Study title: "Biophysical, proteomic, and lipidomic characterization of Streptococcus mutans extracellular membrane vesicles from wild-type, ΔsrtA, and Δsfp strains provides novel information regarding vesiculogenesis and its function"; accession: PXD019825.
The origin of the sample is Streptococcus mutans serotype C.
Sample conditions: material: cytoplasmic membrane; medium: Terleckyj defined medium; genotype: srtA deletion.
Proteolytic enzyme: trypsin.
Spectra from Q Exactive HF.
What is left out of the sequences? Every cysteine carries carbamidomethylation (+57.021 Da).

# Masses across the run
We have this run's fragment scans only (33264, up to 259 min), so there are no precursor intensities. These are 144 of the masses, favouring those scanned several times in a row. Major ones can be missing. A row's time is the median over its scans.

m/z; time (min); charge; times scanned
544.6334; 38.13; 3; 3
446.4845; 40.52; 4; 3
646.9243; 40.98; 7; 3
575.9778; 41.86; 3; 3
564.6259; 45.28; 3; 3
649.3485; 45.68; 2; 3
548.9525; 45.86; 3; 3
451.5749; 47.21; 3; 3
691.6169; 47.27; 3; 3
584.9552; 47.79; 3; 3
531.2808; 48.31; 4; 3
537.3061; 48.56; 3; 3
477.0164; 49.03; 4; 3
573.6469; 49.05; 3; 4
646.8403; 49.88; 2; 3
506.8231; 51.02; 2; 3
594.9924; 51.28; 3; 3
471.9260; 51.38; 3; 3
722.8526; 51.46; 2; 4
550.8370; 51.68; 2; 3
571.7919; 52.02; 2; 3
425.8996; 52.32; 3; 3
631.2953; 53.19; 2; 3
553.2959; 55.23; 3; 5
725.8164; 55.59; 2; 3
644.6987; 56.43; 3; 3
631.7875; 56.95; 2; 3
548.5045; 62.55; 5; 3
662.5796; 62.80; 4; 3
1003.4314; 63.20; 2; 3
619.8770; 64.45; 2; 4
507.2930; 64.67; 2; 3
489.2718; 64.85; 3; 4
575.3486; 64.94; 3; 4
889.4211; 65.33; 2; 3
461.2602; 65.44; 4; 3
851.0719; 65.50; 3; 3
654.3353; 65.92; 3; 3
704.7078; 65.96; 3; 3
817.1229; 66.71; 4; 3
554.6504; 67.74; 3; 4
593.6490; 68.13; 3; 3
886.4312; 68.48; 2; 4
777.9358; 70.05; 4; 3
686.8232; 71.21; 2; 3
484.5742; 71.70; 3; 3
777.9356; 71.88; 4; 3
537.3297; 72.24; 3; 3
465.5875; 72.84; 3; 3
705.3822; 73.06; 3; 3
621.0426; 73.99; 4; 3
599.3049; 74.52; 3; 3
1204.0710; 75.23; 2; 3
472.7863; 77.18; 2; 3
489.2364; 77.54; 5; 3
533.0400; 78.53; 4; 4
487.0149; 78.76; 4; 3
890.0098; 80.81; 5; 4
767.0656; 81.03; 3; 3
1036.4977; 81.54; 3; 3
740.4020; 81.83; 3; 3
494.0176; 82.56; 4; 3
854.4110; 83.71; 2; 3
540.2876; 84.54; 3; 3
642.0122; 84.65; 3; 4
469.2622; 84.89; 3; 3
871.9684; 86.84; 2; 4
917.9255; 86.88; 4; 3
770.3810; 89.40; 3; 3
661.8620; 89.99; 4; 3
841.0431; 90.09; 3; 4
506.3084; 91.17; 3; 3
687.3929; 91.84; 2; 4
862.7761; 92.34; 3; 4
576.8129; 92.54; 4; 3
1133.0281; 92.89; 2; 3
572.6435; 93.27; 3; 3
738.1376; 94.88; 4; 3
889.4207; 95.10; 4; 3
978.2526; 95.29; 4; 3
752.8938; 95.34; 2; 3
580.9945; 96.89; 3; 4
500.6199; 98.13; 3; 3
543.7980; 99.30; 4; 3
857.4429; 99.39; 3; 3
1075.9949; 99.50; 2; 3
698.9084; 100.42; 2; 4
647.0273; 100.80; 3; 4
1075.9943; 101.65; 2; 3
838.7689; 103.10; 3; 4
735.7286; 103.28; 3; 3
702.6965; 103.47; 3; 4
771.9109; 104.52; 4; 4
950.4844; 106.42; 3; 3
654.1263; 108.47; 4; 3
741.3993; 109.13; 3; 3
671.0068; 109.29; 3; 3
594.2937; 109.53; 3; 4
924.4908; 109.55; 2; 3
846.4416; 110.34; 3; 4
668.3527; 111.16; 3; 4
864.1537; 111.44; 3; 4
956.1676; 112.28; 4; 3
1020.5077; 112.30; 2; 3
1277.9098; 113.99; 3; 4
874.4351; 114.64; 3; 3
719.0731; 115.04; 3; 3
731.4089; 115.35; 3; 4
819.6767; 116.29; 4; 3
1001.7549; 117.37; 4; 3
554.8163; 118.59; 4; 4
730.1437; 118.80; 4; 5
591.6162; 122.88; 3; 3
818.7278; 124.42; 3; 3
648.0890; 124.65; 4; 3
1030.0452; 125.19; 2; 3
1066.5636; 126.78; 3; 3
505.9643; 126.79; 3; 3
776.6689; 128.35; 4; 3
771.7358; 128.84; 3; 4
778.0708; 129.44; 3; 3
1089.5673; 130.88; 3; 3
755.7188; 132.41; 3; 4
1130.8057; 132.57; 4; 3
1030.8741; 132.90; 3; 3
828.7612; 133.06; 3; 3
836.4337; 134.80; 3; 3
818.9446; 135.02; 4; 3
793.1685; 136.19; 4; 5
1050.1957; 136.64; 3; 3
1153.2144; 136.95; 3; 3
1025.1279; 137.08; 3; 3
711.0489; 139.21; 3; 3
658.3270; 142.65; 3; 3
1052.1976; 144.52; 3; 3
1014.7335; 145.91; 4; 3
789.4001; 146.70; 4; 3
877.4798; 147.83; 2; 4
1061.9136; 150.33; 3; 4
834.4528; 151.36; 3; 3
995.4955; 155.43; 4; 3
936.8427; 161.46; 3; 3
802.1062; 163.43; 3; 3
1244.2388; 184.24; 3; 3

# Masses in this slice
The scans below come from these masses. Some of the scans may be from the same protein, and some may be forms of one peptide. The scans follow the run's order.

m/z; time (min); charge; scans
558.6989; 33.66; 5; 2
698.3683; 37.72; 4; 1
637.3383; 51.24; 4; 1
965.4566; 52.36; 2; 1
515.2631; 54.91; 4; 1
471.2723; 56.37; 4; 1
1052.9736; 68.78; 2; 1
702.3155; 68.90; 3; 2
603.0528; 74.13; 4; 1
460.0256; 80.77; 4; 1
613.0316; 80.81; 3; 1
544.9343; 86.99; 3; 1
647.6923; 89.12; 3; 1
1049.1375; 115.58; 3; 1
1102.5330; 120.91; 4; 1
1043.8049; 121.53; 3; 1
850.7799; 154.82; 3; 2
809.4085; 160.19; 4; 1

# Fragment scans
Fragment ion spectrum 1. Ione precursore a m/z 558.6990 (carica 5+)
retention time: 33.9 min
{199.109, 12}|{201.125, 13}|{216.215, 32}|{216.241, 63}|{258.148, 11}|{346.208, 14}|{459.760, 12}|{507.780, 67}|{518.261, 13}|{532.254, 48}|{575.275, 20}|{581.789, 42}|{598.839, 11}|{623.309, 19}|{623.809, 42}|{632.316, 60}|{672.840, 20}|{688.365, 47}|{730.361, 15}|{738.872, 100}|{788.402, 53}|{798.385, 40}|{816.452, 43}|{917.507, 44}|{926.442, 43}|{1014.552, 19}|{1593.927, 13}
Matches:
#1 LRGNGQGDQHVTVNVVTPTKLNDAQK, 99%
Fragment matches: y(3) at 346.208; y(5) at 575.275; y(6) at 688.365; y(7) at 816.452; y(8) at 917.507; y(9) at 1014.552; y(9)^2 at 507.780; b(8) at 798.385; b(9) at 926.442; b(10)^2 at 532.254; b(11)^2 at 581.789; b(12)^2 at 632.316; b(14)^2 at 738.872; b(15)^2 at 788.402; y(2)-NH3 at 258.148; y(11)-H2O^2 at 598.839; b(12)-H2O^2 at 623.309; b(12)-NH3^2 at 623.809; b(13)-H2O^2 at 672.840; b(14)-NH3^2 at 730.361; int(TP) at 199.109; int(VT) at 201.125

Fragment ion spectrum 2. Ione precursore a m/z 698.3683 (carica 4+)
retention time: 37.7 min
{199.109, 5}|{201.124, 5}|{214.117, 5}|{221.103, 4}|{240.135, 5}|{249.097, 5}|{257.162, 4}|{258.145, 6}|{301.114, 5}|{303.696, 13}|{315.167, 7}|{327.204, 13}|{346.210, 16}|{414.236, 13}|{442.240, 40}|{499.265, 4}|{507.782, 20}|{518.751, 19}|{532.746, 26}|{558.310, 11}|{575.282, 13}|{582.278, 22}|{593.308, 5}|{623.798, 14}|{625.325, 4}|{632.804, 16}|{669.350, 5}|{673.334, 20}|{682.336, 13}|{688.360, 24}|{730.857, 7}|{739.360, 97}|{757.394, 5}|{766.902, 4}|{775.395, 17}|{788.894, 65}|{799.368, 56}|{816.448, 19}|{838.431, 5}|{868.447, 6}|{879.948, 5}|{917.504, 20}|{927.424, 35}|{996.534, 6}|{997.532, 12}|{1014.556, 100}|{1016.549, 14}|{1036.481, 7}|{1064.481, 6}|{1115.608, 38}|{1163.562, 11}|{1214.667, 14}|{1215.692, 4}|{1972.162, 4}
Against scan 1, this peptide measures about 0.99 Da heavier. The peaks in common include that scan's y(3), y(5), y(6), y(7), y(8), y(9) and y(9)^2. Moved by the same mass, divided by the ion's charge: scan 1's b(8) to 799.368, b(9) to 927.424, b(10)^2 to 532.746, b(11)^2 to 582.278, b(12)^2 to 632.804.
Matches:
#1 LRGN(deam)GQGDQHVTVNVVTPTKLNDAQK, 95%
Fragment matches: y(3) at 346.210; y(5) at 575.282; y(6) at 688.360; y(7) at 816.448; y(8) at 917.504; y(9) at 1014.556; y(9)^2 at 507.782; y(10) at 1115.608; y(10)^2 at 558.310; y(11) at 1214.667; y(18)^2 at 996.534; b(4) at 442.240; b(5) at 499.265; b(8) at 799.368; b(9) at 927.424; b(10) at 1064.481; b(10)^2 at 532.746; b(11) at 1163.562; b(11)^2 at 582.278; b(12)^2 at 632.804; b(13)^2 at 682.336; b(14)^2 at 739.360; b(15)^2 at 788.894; b(16)^2 at 838.431; b(18)^3 at 625.325; y(2)-H2O at 257.162; y(2)-NH3 at 258.145; y(9)-NH3 at 997.532; b(12)-H2O^2 at 623.798; b(13)-H2O^2 at 673.334; b(14)-NH3^2 at 730.857; b(17)-H2O^2 at 879.948; int(TP) at 199.109; int(VT) at 201.124; int(VN) at 214.117; int(N(deam)GQ) at 301.114; int(TVN) at 315.167; int(PTK) at 327.204; int(VTVN) at 414.236

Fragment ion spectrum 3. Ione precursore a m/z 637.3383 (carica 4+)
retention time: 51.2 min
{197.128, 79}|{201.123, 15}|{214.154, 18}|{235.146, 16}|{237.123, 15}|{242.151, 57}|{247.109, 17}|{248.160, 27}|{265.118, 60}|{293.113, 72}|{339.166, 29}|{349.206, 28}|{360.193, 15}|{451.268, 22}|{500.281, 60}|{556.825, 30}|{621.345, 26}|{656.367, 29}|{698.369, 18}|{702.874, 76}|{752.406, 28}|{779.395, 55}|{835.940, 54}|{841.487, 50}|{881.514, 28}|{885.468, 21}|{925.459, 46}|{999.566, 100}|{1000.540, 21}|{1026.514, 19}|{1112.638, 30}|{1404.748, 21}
Matches:
#1 QLNLKETDTVYEIGTGKGHLTTK, 90%
Fragment matches: y(2) at 248.160; y(3) at 349.206; y(6) at 656.367; y(8) at 841.487; y(10) at 999.566; y(10)^2 at 500.281; y(11) at 1112.638; y(11)^2 at 556.825; y(12)^2 at 621.345; y(13) at 1404.748; y(13)^2 at 702.874; y(14)^2 at 752.406; b(2) at 242.151; b(3)-NH3 at 339.166; b(4)-H2O at 451.268; b(8)-NH3 at 925.459; b(9)-NH3 at 1026.514; a(2) at 214.154; int(TV) at 201.123; int(YE-CO) at 265.118; int(YE) at 293.113

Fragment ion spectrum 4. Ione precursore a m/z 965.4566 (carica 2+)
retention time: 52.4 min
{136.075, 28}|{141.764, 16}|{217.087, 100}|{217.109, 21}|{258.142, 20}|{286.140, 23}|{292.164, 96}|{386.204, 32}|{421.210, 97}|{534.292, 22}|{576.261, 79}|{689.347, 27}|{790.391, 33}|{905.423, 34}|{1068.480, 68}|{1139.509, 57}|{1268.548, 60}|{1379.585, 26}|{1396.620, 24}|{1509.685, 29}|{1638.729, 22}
Matches:
#1 YKEIQEAYDTLGDEQK, 99%
Fragment matches: y(5) at 576.261; y(6) at 689.347; y(7) at 790.391; y(8) at 905.423; y(9) at 1068.480; y(10) at 1139.509; y(11) at 1268.548; y(12) at 1396.620; y(13) at 1509.685; y(14) at 1638.729; b(2) at 292.164; b(3) at 421.210; b(4) at 534.292; y(2)-NH3 at 258.142; y(3)-H2O at 386.204; y(12)-NH3 at 1379.585; int(LGD) at 286.140; imm Y at 136.075

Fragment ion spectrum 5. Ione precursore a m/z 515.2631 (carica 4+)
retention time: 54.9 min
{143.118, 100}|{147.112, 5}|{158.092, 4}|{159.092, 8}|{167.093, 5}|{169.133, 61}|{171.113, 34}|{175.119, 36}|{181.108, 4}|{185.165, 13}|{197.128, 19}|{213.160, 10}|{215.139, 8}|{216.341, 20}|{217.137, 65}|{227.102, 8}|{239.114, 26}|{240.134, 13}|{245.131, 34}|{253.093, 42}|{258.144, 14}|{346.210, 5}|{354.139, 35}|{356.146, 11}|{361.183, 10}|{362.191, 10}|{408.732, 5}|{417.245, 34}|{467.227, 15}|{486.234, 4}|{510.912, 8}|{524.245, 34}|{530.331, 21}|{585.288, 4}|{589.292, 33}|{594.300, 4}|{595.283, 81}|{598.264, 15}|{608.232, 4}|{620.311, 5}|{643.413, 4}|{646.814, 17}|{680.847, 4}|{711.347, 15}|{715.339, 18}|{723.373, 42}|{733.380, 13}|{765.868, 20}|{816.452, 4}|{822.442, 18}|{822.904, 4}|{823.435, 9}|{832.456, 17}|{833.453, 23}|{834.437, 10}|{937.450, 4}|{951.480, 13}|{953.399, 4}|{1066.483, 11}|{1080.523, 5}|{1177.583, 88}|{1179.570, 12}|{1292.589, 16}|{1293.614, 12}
Matches:
#1 AVLMITHDPEEVKAYADR, 99%
Fragment matches: y(1) at 175.119; y(3) at 361.183; y(4) at 524.245; y(5) at 595.283; y(6) at 723.373; y(6)^2 at 362.191; y(7) at 822.442; y(8) at 951.480; y(9) at 1080.523; y(10) at 1177.583; y(10)^2 at 589.292; y(11) at 1292.589; y(11)^2 at 646.814; y(12)^2 at 715.339; y(13)^2 at 765.868; y(13)^3 at 510.912; b(2) at 171.113; y(1)-NH3 at 158.092; a(2) at 143.118; int(VL-CO) at 185.165; int(IT-H2O) at 197.128; int(VL) at 213.160; int(IT) at 215.139; int(LM-CO) at 217.137; int(PE) at 227.102; int(TH) at 239.114; int(LM) at 245.131; int(HD) at 253.093; int(THD) at 354.139; int(PEE) at 356.146; int(ITHD) at 467.227
Likely co-fragmented peptide: EKVNEGSKQWINIIAAQK [z=4] - y(1) at 147.112; b(2) at 258.144; y(3) at 346.210; y(4) at 417.245; y(5) at 530.331; y(6) at 643.413

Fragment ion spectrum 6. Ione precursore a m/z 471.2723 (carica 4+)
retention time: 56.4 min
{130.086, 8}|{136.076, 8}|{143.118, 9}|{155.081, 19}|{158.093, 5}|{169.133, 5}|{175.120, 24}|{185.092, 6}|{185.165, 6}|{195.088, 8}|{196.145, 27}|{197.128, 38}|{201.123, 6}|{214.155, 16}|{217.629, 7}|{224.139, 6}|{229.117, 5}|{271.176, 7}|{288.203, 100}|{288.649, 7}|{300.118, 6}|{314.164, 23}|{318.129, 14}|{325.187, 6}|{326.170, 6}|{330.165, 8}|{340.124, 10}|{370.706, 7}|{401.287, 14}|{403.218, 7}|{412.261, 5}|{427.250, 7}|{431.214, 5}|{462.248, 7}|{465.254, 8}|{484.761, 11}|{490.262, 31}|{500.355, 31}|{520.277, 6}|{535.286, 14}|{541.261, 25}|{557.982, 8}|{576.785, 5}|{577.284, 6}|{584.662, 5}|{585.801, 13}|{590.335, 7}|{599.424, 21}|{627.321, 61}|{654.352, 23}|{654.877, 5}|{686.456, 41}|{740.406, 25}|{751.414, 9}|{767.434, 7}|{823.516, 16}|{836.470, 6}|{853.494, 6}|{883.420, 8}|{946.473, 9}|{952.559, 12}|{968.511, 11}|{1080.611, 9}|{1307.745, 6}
Matches:
#1 NIRNEINELTRLIQR, 55%
#2 something else, 45%
Fragment matches: y(1) at 175.120; b(5) at 627.321; b(5)^2 at 314.164; b(6) at 740.406; b(6)^2 at 370.706; y(1)-NH3 at 158.093

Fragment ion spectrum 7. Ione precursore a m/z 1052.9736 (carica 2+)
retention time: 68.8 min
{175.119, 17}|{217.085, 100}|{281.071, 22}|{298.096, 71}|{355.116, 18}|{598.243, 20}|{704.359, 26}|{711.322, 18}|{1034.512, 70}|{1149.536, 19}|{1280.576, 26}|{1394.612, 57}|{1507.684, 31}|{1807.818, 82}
Matches:
#1 CHGSGVINMDTQTPLGMMR, 99%
Fragment matches: y(1) at 175.119; y(6) at 704.359; y(9) at 1034.512; y(10) at 1149.536; y(11) at 1280.576; y(12) at 1394.612; y(13) at 1507.684; y(17) at 1807.818; b(2) at 298.096; b(3) at 355.116; b(6) at 598.243; b(7) at 711.322

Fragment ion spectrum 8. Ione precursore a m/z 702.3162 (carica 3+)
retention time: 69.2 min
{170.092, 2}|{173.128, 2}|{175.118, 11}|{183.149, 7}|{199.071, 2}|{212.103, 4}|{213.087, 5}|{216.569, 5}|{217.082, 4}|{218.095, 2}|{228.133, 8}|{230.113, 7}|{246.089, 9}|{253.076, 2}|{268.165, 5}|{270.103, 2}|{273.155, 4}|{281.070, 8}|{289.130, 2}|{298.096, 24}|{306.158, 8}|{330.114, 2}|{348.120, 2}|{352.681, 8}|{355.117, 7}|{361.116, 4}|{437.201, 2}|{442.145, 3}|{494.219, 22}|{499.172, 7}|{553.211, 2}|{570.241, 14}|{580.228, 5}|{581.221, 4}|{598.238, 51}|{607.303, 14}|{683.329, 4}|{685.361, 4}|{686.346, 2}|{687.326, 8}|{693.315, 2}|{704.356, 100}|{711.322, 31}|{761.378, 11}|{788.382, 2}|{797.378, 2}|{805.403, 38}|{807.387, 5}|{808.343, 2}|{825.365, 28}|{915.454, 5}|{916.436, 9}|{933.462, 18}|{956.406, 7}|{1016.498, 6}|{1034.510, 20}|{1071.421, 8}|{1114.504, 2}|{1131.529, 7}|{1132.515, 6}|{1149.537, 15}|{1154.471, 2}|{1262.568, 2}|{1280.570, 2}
The same neutral mass as scan 7, in a different charge state and at about the same time. Shared peaks include that scan's b(3), b(6), b(7), y(1), y(6), y(9), y(10) and y(11).
Matches:
#1 CHGSGVINMDTQTPLGMMR, 99%
Fragment matches: y(1) at 175.118; y(2) at 306.158; y(3) at 437.201; y(4) at 494.219; y(5) at 607.303; y(6) at 704.356; y(6)^2 at 352.681; y(7) at 805.403; y(8) at 933.462; y(9) at 1034.510; y(10) at 1149.537; y(11) at 1280.570; b(2) at 298.096; b(3) at 355.117; b(4) at 442.145; b(5) at 499.172; b(6) at 598.238; b(7) at 711.322; b(8) at 825.365; b(9) at 956.406; b(10) at 1071.421; y(2)-NH3 at 289.130; y(6)-NH3 at 687.326; y(7)-NH3 at 788.382; y(8)-H2O at 915.454; y(8)-NH3 at 916.436; y(9)-H2O at 1016.498; y(10)-H2O at 1131.529; y(10)-NH3 at 1132.515; y(11)-H2O at 1262.568; b(6)-H2O at 580.228; b(7)-H2O at 693.315; b(8)-NH3 at 808.343; b(11)-H2O at 1154.471; a(2) at 270.103; a(6) at 570.241; a(7) at 683.329; int(DT-H2O) at 199.071; int(TQ-H2O) at 212.103; int(DT) at 217.082; int(NM-CO) at 218.095; int(IN) at 228.133; int(TQ) at 230.113; int(NM) at 246.089; int(PLG) at 268.165; int(MDT) at 348.120; int(NMD) at 361.116

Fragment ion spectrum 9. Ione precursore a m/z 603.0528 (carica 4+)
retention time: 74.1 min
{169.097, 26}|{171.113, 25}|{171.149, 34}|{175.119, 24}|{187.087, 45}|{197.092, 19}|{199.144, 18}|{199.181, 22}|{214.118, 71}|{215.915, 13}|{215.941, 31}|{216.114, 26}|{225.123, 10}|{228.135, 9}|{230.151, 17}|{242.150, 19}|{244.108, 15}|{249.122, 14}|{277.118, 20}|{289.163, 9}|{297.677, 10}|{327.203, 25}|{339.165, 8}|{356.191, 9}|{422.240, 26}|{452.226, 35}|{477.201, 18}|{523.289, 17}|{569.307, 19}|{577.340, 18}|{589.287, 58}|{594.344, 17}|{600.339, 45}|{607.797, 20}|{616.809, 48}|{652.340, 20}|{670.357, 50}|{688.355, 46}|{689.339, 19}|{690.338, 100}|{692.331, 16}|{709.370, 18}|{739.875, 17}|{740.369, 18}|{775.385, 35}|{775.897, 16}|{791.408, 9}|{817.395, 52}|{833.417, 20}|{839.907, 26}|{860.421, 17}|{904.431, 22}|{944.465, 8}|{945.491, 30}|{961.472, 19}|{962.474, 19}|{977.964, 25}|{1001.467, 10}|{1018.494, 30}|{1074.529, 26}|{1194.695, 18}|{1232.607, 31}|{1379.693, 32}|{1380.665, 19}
Matches:
#1 VNLQFEEAVFGTEKEVHYNR, 99%
Fragment matches: y(1) at 175.119; y(2) at 289.163; y(3) at 452.226; y(4) at 589.287; y(5) at 688.355; y(6) at 817.395; y(7) at 945.491; y(8) at 1074.529; y(10) at 1232.607; y(10)^2 at 616.809; y(11) at 1379.693; y(11)^2 at 690.338; y(12)^2 at 739.875; y(13)^2 at 775.385; y(14)^2 at 839.907; y(15)^2 at 904.431; y(16)^2 at 977.964; b(2) at 214.118; b(3) at 327.203; b(7) at 860.421; y(10)-H2O^2 at 607.797; b(2)-NH3 at 197.092; int(AV) at 171.113; int(NL) at 228.135; int(LQ) at 242.150; int(FE-CO) at 249.122; int(FE) at 277.118; int(NLQ) at 356.191; int(FEEA) at 477.201

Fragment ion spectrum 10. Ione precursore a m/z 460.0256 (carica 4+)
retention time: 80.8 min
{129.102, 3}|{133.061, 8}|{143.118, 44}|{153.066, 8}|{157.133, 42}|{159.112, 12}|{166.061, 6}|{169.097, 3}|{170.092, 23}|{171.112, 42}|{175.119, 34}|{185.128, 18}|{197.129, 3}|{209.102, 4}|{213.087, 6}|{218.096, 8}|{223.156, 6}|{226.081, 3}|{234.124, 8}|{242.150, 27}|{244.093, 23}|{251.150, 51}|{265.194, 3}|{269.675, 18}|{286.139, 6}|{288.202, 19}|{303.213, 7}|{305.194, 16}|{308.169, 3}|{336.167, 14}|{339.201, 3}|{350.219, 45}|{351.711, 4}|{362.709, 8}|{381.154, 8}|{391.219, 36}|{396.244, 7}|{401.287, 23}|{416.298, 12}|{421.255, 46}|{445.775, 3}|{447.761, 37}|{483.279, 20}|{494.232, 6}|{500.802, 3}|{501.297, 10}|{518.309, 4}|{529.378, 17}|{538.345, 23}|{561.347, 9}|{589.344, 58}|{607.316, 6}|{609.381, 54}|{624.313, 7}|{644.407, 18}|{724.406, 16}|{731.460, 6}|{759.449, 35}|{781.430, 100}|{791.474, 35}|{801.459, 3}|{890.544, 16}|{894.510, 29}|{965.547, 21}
Matches:
#1 LHVAPALGLALGDAHILR, 99%
Fragment matches: y(1) at 175.119; y(2) at 288.202; y(3) at 401.287; y(4) at 538.345; y(4)^2 at 269.675; y(5) at 609.381; y(5)^2 at 305.194; y(6) at 724.406; y(6)^2 at 362.709; y(7) at 781.430; y(7)^2 at 391.219; y(8) at 894.510; y(8)^2 at 447.761; y(9) at 965.547; y(9)^2 at 483.279; b(2) at 251.150; b(3) at 350.219; b(4) at 421.255; b(5) at 518.309; b(6) at 589.344; b(8) at 759.449; a(2) at 223.156; a(6) at 561.347; int(VA-CO) at 143.118; int(AL-CO) at 157.133; int(AP) at 169.097; int(VA) at 171.112; int(AL) at 185.128; int(AH) at 209.102; int(ALG) at 242.150; int(GDA) at 244.093; int(LGD) at 286.139; int(HVA) at 308.169; int(VAPA) at 339.201; int(GDAH) at 381.154

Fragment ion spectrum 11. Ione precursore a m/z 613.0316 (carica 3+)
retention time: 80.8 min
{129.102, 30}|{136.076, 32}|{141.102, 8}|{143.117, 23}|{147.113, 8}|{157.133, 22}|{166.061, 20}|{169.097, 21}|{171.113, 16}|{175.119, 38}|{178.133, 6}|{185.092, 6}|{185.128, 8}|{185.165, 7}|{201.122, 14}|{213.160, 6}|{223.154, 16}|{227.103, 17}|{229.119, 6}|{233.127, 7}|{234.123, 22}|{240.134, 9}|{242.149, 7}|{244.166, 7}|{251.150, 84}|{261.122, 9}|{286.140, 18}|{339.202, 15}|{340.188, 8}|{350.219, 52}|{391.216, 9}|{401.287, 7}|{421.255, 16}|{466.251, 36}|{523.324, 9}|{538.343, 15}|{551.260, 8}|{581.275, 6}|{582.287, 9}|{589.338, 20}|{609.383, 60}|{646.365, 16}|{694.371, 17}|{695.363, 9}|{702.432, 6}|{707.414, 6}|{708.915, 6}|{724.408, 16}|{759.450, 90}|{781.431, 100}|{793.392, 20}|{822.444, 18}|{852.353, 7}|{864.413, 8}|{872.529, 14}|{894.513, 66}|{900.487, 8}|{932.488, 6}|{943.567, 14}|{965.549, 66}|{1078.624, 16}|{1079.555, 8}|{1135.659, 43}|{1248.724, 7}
The same neutral mass as scan 10, at another charge and at about the same time. The peaks in common include that scan's y(3), y(4), y(5), y(6), y(7), y(7)^2, y(8) and y(9).
Matches:
#1 LHVAPALGLALGDAHILR, 99%
Fragment matches: y(1) at 175.119; y(3) at 401.287; y(4) at 538.343; y(5) at 609.383; y(6) at 724.408; y(7) at 781.431; y(7)^2 at 391.216; y(8) at 894.513; y(9) at 965.549; y(10) at 1078.624; y(11) at 1135.659; y(12) at 1248.724; y(14)^2 at 708.915; b(2) at 251.150; b(3) at 350.219; b(4) at 421.255; b(6) at 589.338; b(7) at 702.432; b(8) at 759.450; b(9) at 872.529; b(10) at 943.567; a(2) at 223.154; int(AP-CO) at 141.102; int(VA-CO) at 143.117; int(AL-CO) at 157.133; int(AP) at 169.097; int(VA) at 171.113; int(AL) at 185.128; int(APA) at 240.134; int(ALG) at 242.149; int(LGD) at 286.140; int(VAPA) at 339.202; int(PALGLA) at 523.324

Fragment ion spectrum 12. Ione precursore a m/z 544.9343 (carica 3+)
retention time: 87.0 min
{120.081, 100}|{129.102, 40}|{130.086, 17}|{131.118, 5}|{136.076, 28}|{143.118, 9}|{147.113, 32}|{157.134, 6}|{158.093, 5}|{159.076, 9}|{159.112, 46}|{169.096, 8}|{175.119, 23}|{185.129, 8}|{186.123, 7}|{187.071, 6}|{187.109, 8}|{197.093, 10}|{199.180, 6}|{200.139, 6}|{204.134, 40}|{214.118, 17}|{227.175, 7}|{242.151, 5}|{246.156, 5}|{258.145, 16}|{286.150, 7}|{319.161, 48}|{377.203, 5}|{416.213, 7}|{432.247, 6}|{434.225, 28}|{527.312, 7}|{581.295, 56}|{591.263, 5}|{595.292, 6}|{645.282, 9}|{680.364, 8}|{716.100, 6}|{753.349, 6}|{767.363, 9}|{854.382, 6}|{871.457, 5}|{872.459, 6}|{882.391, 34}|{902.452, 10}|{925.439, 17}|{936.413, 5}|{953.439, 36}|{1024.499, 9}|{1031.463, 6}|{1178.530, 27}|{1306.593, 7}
Matches:
#1 VNLQFEEAVFGTEK with a sodium ion in place of a proton (+21.982 Da) (unlocalised), 90%
Fragment matches: y(1) at 147.113; y(3) at 377.203; y(4) at 434.225; y(5) at 581.295; y(6) at 680.364; y(9) at 1031.463; y(10) at 1178.530; y(11) at 1306.593; y(13)^2 at 767.363; b(2) at 214.118; b(6) at 753.349; b(7) at 882.391; b(8) at 953.439; y(1)-H2O at 129.102; y(1)-NH3 at 130.086; y(2)-H2O at 258.145; y(4)-H2O at 416.213; y(11)-NH3^2 at 645.282; b(2)-NH3 at 197.093; b(8)-NH3 at 936.413; a(2) at 186.123; a(8) at 925.439; int(GT) at 159.076; int(LQ) at 242.151; imm F at 120.081

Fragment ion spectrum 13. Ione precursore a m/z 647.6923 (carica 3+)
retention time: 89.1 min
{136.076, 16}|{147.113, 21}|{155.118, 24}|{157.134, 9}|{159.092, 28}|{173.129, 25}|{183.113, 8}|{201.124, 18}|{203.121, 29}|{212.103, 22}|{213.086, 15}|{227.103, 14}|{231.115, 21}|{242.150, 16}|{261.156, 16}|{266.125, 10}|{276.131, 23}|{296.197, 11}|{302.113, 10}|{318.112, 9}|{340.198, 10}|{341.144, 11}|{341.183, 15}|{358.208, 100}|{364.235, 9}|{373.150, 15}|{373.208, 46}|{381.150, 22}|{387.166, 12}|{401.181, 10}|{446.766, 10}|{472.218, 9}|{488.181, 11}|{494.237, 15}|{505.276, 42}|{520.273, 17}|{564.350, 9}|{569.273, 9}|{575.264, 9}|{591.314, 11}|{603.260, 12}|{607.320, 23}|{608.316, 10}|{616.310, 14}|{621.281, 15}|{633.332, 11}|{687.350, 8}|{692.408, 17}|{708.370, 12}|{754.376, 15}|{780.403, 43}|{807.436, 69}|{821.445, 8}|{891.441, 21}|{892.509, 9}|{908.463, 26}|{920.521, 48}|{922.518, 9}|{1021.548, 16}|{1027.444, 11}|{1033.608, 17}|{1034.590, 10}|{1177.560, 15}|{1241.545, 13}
Matches:
#1 VTLIHQDILQFQFPNK, 99%
Fragment matches: y(1) at 147.113; y(2) at 261.156; y(3) at 358.208; y(4) at 505.276; y(5) at 633.332; y(6) at 780.403; y(7) at 908.463; y(8) at 1021.548; b(2) at 201.124; b(5) at 564.350; b(6) at 692.408; b(7) at 807.436; b(8) at 920.521; b(9) at 1033.608; y(3)-H2O at 340.198; y(3)-NH3 at 341.183; y(5)-NH3 at 616.310; y(7)-NH3 at 891.441; b(2)-H2O at 183.113; b(3)-H2O at 296.197; a(2) at 173.129; int(PN) at 212.103; int(LQ) at 242.150; int(HQ) at 266.125; int(LIH) at 364.235; int(HQD) at 381.150; int(IHQD) at 494.237
Likely co-fragmented peptide: VMADWVPDQM(ox)YAFPEK [z=3] - b(2) at 231.115; y(3) at 373.208; y(4) at 520.273; y(5) at 591.314; b(5) at 603.260; y(6) at 754.376; y(10) at 1241.545

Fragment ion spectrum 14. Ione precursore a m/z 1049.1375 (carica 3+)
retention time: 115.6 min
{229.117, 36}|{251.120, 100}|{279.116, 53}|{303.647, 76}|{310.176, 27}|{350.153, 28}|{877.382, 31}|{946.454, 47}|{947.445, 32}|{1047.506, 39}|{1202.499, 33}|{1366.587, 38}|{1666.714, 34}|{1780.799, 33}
Matches:
#1 MFASDPDIFVLDEPTTGM(ox)DTGTTETFYK, 90%
Fragment matches: y(2) at 310.176; y(8) at 946.454; y(9) at 1047.506; y(12) at 1366.587; b(2) at 279.116; b(3) at 350.153; b(8) at 877.382; a(2) at 251.120; int(DI) at 229.117

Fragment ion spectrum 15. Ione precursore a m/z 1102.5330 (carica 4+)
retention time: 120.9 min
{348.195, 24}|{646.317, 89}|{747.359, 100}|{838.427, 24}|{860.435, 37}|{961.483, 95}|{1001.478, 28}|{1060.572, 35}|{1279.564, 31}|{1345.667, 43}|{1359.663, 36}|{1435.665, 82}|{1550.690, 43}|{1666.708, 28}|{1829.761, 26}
Matches:
#1 YITVENLSYQYDAEPVLEGVNYHLDSGEFVTLTGENGAAK selected as M+1, 40%
#2 YITVENLSYQYDAEPVLEGVN(deam)YHLDSGEFVTLTGENGAAK, 15%
#3 something else, 45%
The 1 Da shift has two readings: isotope or deamidation.
Fragment matches (top candidate): y(7) at 646.317; y(8) at 747.359; y(9) at 860.435; y(10) at 961.483; y(11) at 1060.572

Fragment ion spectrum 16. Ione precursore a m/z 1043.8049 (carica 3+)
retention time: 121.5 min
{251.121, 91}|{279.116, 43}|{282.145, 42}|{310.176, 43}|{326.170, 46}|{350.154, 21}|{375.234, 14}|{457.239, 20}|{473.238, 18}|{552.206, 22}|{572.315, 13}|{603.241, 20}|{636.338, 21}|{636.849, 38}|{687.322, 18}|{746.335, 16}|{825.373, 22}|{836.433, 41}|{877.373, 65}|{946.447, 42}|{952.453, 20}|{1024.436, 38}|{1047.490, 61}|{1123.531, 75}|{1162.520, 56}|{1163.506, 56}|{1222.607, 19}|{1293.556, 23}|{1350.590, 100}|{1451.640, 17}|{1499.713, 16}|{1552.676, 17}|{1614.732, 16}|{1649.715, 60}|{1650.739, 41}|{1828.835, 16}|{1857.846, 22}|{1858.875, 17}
Relative to scan 14, this peptide measures about 16.00 Da lighter. Shared peaks include scan 14's b(2), b(3), b(8), y(2), y(8) and y(9). Moved by the same mass: that scan's y(12) to 1350.590.
Matches:
#1 MFASDPDIFVLDEPTTGMDTGTTETFYK, 99%
Fragment matches: y(2) at 310.176; y(3) at 457.239; y(5) at 687.322; y(8) at 946.447; y(9) at 1047.490; y(10) at 1162.520; y(11) at 1293.556; y(12) at 1350.590; y(13) at 1451.640; y(14) at 1552.676; y(15) at 1649.715; y(15)^2 at 825.373; b(2) at 279.116; b(3) at 350.154; b(5) at 552.206; b(8) at 877.373; b(9) at 1024.436; b(10) at 1123.531; a(2) at 251.121; int(PDI) at 326.170; int(PDIF) at 473.238; int(PTTGMD) at 603.241

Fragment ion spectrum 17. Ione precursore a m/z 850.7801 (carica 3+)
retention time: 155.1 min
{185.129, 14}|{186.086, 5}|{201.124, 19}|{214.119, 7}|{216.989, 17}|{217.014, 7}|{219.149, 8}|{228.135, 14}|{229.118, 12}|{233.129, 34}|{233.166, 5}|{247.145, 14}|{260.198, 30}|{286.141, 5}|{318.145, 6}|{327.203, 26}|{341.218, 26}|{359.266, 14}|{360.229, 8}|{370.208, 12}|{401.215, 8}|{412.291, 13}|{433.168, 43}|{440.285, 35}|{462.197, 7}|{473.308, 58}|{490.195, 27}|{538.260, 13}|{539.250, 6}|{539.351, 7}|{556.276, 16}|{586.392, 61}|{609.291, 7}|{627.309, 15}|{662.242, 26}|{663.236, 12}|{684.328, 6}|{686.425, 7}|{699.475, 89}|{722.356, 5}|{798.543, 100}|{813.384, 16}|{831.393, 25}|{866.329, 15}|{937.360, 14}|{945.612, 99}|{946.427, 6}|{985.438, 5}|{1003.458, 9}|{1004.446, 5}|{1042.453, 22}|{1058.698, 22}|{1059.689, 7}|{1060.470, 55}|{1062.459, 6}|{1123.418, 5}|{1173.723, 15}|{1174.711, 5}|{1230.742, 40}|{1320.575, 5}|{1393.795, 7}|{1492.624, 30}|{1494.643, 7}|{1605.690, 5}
Matches:
#1 LAGQGEAGFN(deam)GGPYGDLFVIINVLK, 98%
Fragment matches: y(2) at 260.198; y(3) at 359.266; y(4) at 473.308; y(5) at 586.392; y(6) at 699.475; y(7) at 798.543; y(8) at 945.612; y(9) at 1058.698; y(10) at 1173.723; y(11) at 1230.742; y(12) at 1393.795; b(2) at 185.129; b(4) at 370.208; b(6) at 556.276; b(7) at 627.309; b(8) at 684.328; b(9) at 831.393; b(10) at 946.427; b(11) at 1003.458; b(12) at 1060.470; b(14) at 1320.575; b(16) at 1492.624; b(6)-H2O at 538.260; b(6)-NH3 at 539.250; b(7)-H2O at 609.291; b(9)-H2O at 813.384; b(11)-H2O at 985.438; b(12)-H2O at 1042.453; int(GQ) at 186.086; int(DL-CO) at 201.124; int(NV) at 214.119; int(FV-CO) at 219.149; int(IN) at 228.135; int(DL) at 229.118; int(FV) at 247.145; int(GDL) at 286.141; int(GPY) at 318.145; int(INV) at 327.203; int(IIN) at 341.218; int(LFV) at 360.229; int(PYGD) at 433.168; int(VIIN) at 440.285

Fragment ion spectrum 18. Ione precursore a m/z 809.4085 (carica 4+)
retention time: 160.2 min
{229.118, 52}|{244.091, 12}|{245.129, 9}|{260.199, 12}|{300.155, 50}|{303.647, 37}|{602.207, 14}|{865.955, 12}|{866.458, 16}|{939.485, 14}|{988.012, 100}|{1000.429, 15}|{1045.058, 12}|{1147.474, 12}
Matches:
#1 DLAVDAGDQDFLPFTDIEESVREDIALLK, 90%
Fragment matches: y(2) at 260.199; y(15)^2 at 865.955; y(16)^2 at 939.485; y(17)^2 at 988.012; b(2) at 229.118; b(3) at 300.155; b(10) at 1000.429; b(11) at 1147.474; int(DQ) at 244.091; int(PF) at 245.129; y(15)^2 iso1 at 866.458

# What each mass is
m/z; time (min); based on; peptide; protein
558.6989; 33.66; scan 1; LRGNGQGDQHVTVNVVTPTKLNDAQK; dnaJ
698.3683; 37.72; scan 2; LRGN(deam)GQGDQHVTVNVVTPTKLNDAQK; dnaJ
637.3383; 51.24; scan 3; QLNLKETDTVYEIGTGKGHLTTK; erm(B)
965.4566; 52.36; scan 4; YKEIQEAYDTLGDEQK; dnaJ
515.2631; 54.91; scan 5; AVLMITHDPEEVKAYADR; Zinc transport system ATP-binding protein AdcC (A0AAX1K1V0)
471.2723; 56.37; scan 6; NIRNEINELTRLIQR (uncertain); -
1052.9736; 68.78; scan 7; CHGSGVINMDTQTPLGMMR; dnaJ
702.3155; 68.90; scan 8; CHGSGVINMDTQTPLGMMR; dnaJ
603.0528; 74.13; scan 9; VNLQFEEAVFGTEKEVHYNR; dnaJ
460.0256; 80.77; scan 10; LHVAPALGLALGDAHILR; carbonic anhydrase (A0AAX1K1F6)
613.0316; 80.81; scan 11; LHVAPALGLALGDAHILR; carbonic anhydrase (A0AAX1K1F6)
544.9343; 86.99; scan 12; VNLQFEEAVFGTEK with a sodium ion in place of a proton (+21.982 Da); the site is not settled; dnaJ
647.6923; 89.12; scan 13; VTLIHQDILQFQFPNK; erm(B)
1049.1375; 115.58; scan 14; MFASDPDIFVLDEPTTGM(ox)DTGTTETFYK; Zinc transport system ATP-binding protein AdcC (A0AAX1K1V0)
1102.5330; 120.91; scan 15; YITVENLSYQYDAEPVLEGVNYHLDSGEFVTLTGENGAAK selected as M+1 (only a guess); Zinc transport system ATP-binding protein AdcC (A0AAX1K1V0), if the peptide is right
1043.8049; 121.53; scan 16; MFASDPDIFVLDEPTTGMDTGTTETFYK; Zinc transport system ATP-binding protein AdcC (A0AAX1K1V0)
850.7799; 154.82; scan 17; LAGQGEAGFN(deam)GGPYGDLFVIINVLK; dnaJ
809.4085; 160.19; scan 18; DLAVDAGDQDFLPFTDIEESVREDIALLK; carbonic anhydrase (A0AAX1K1F6)

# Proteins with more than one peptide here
- Scans 1, 2, 4, 7, 8, 9, 12 and 17: 6 peptides of Chaperone protein DnaJ (dnaJ, Q8DWH2). These scans cover residues 46-61, 123-142, 166-184, 234-258 and 319-344 of its 377 residues.
- Scans 3 and 13: 2 peptides of rRNA adenine N-6-methyltransferase (erm(B), A0A7T1TW33). These scans cover residues 24-46 and 77-92 of its 245 residues.
- Scans 5, 14 and 16: 2 peptides of Zinc transport system ATP-binding protein AdcC (IGS65_008675, A0AAX1K1V0). These scans cover residues 151-178 and 190-207 of its 236 residues. Scan 15 may belong here too.
- Scans 10, 11 and 18: 2 peptides of carbonic anhydrase (IGS65_006230, A0AAX1K1F6). These scans cover residues 41-58 and 109-137 of its 164 residues.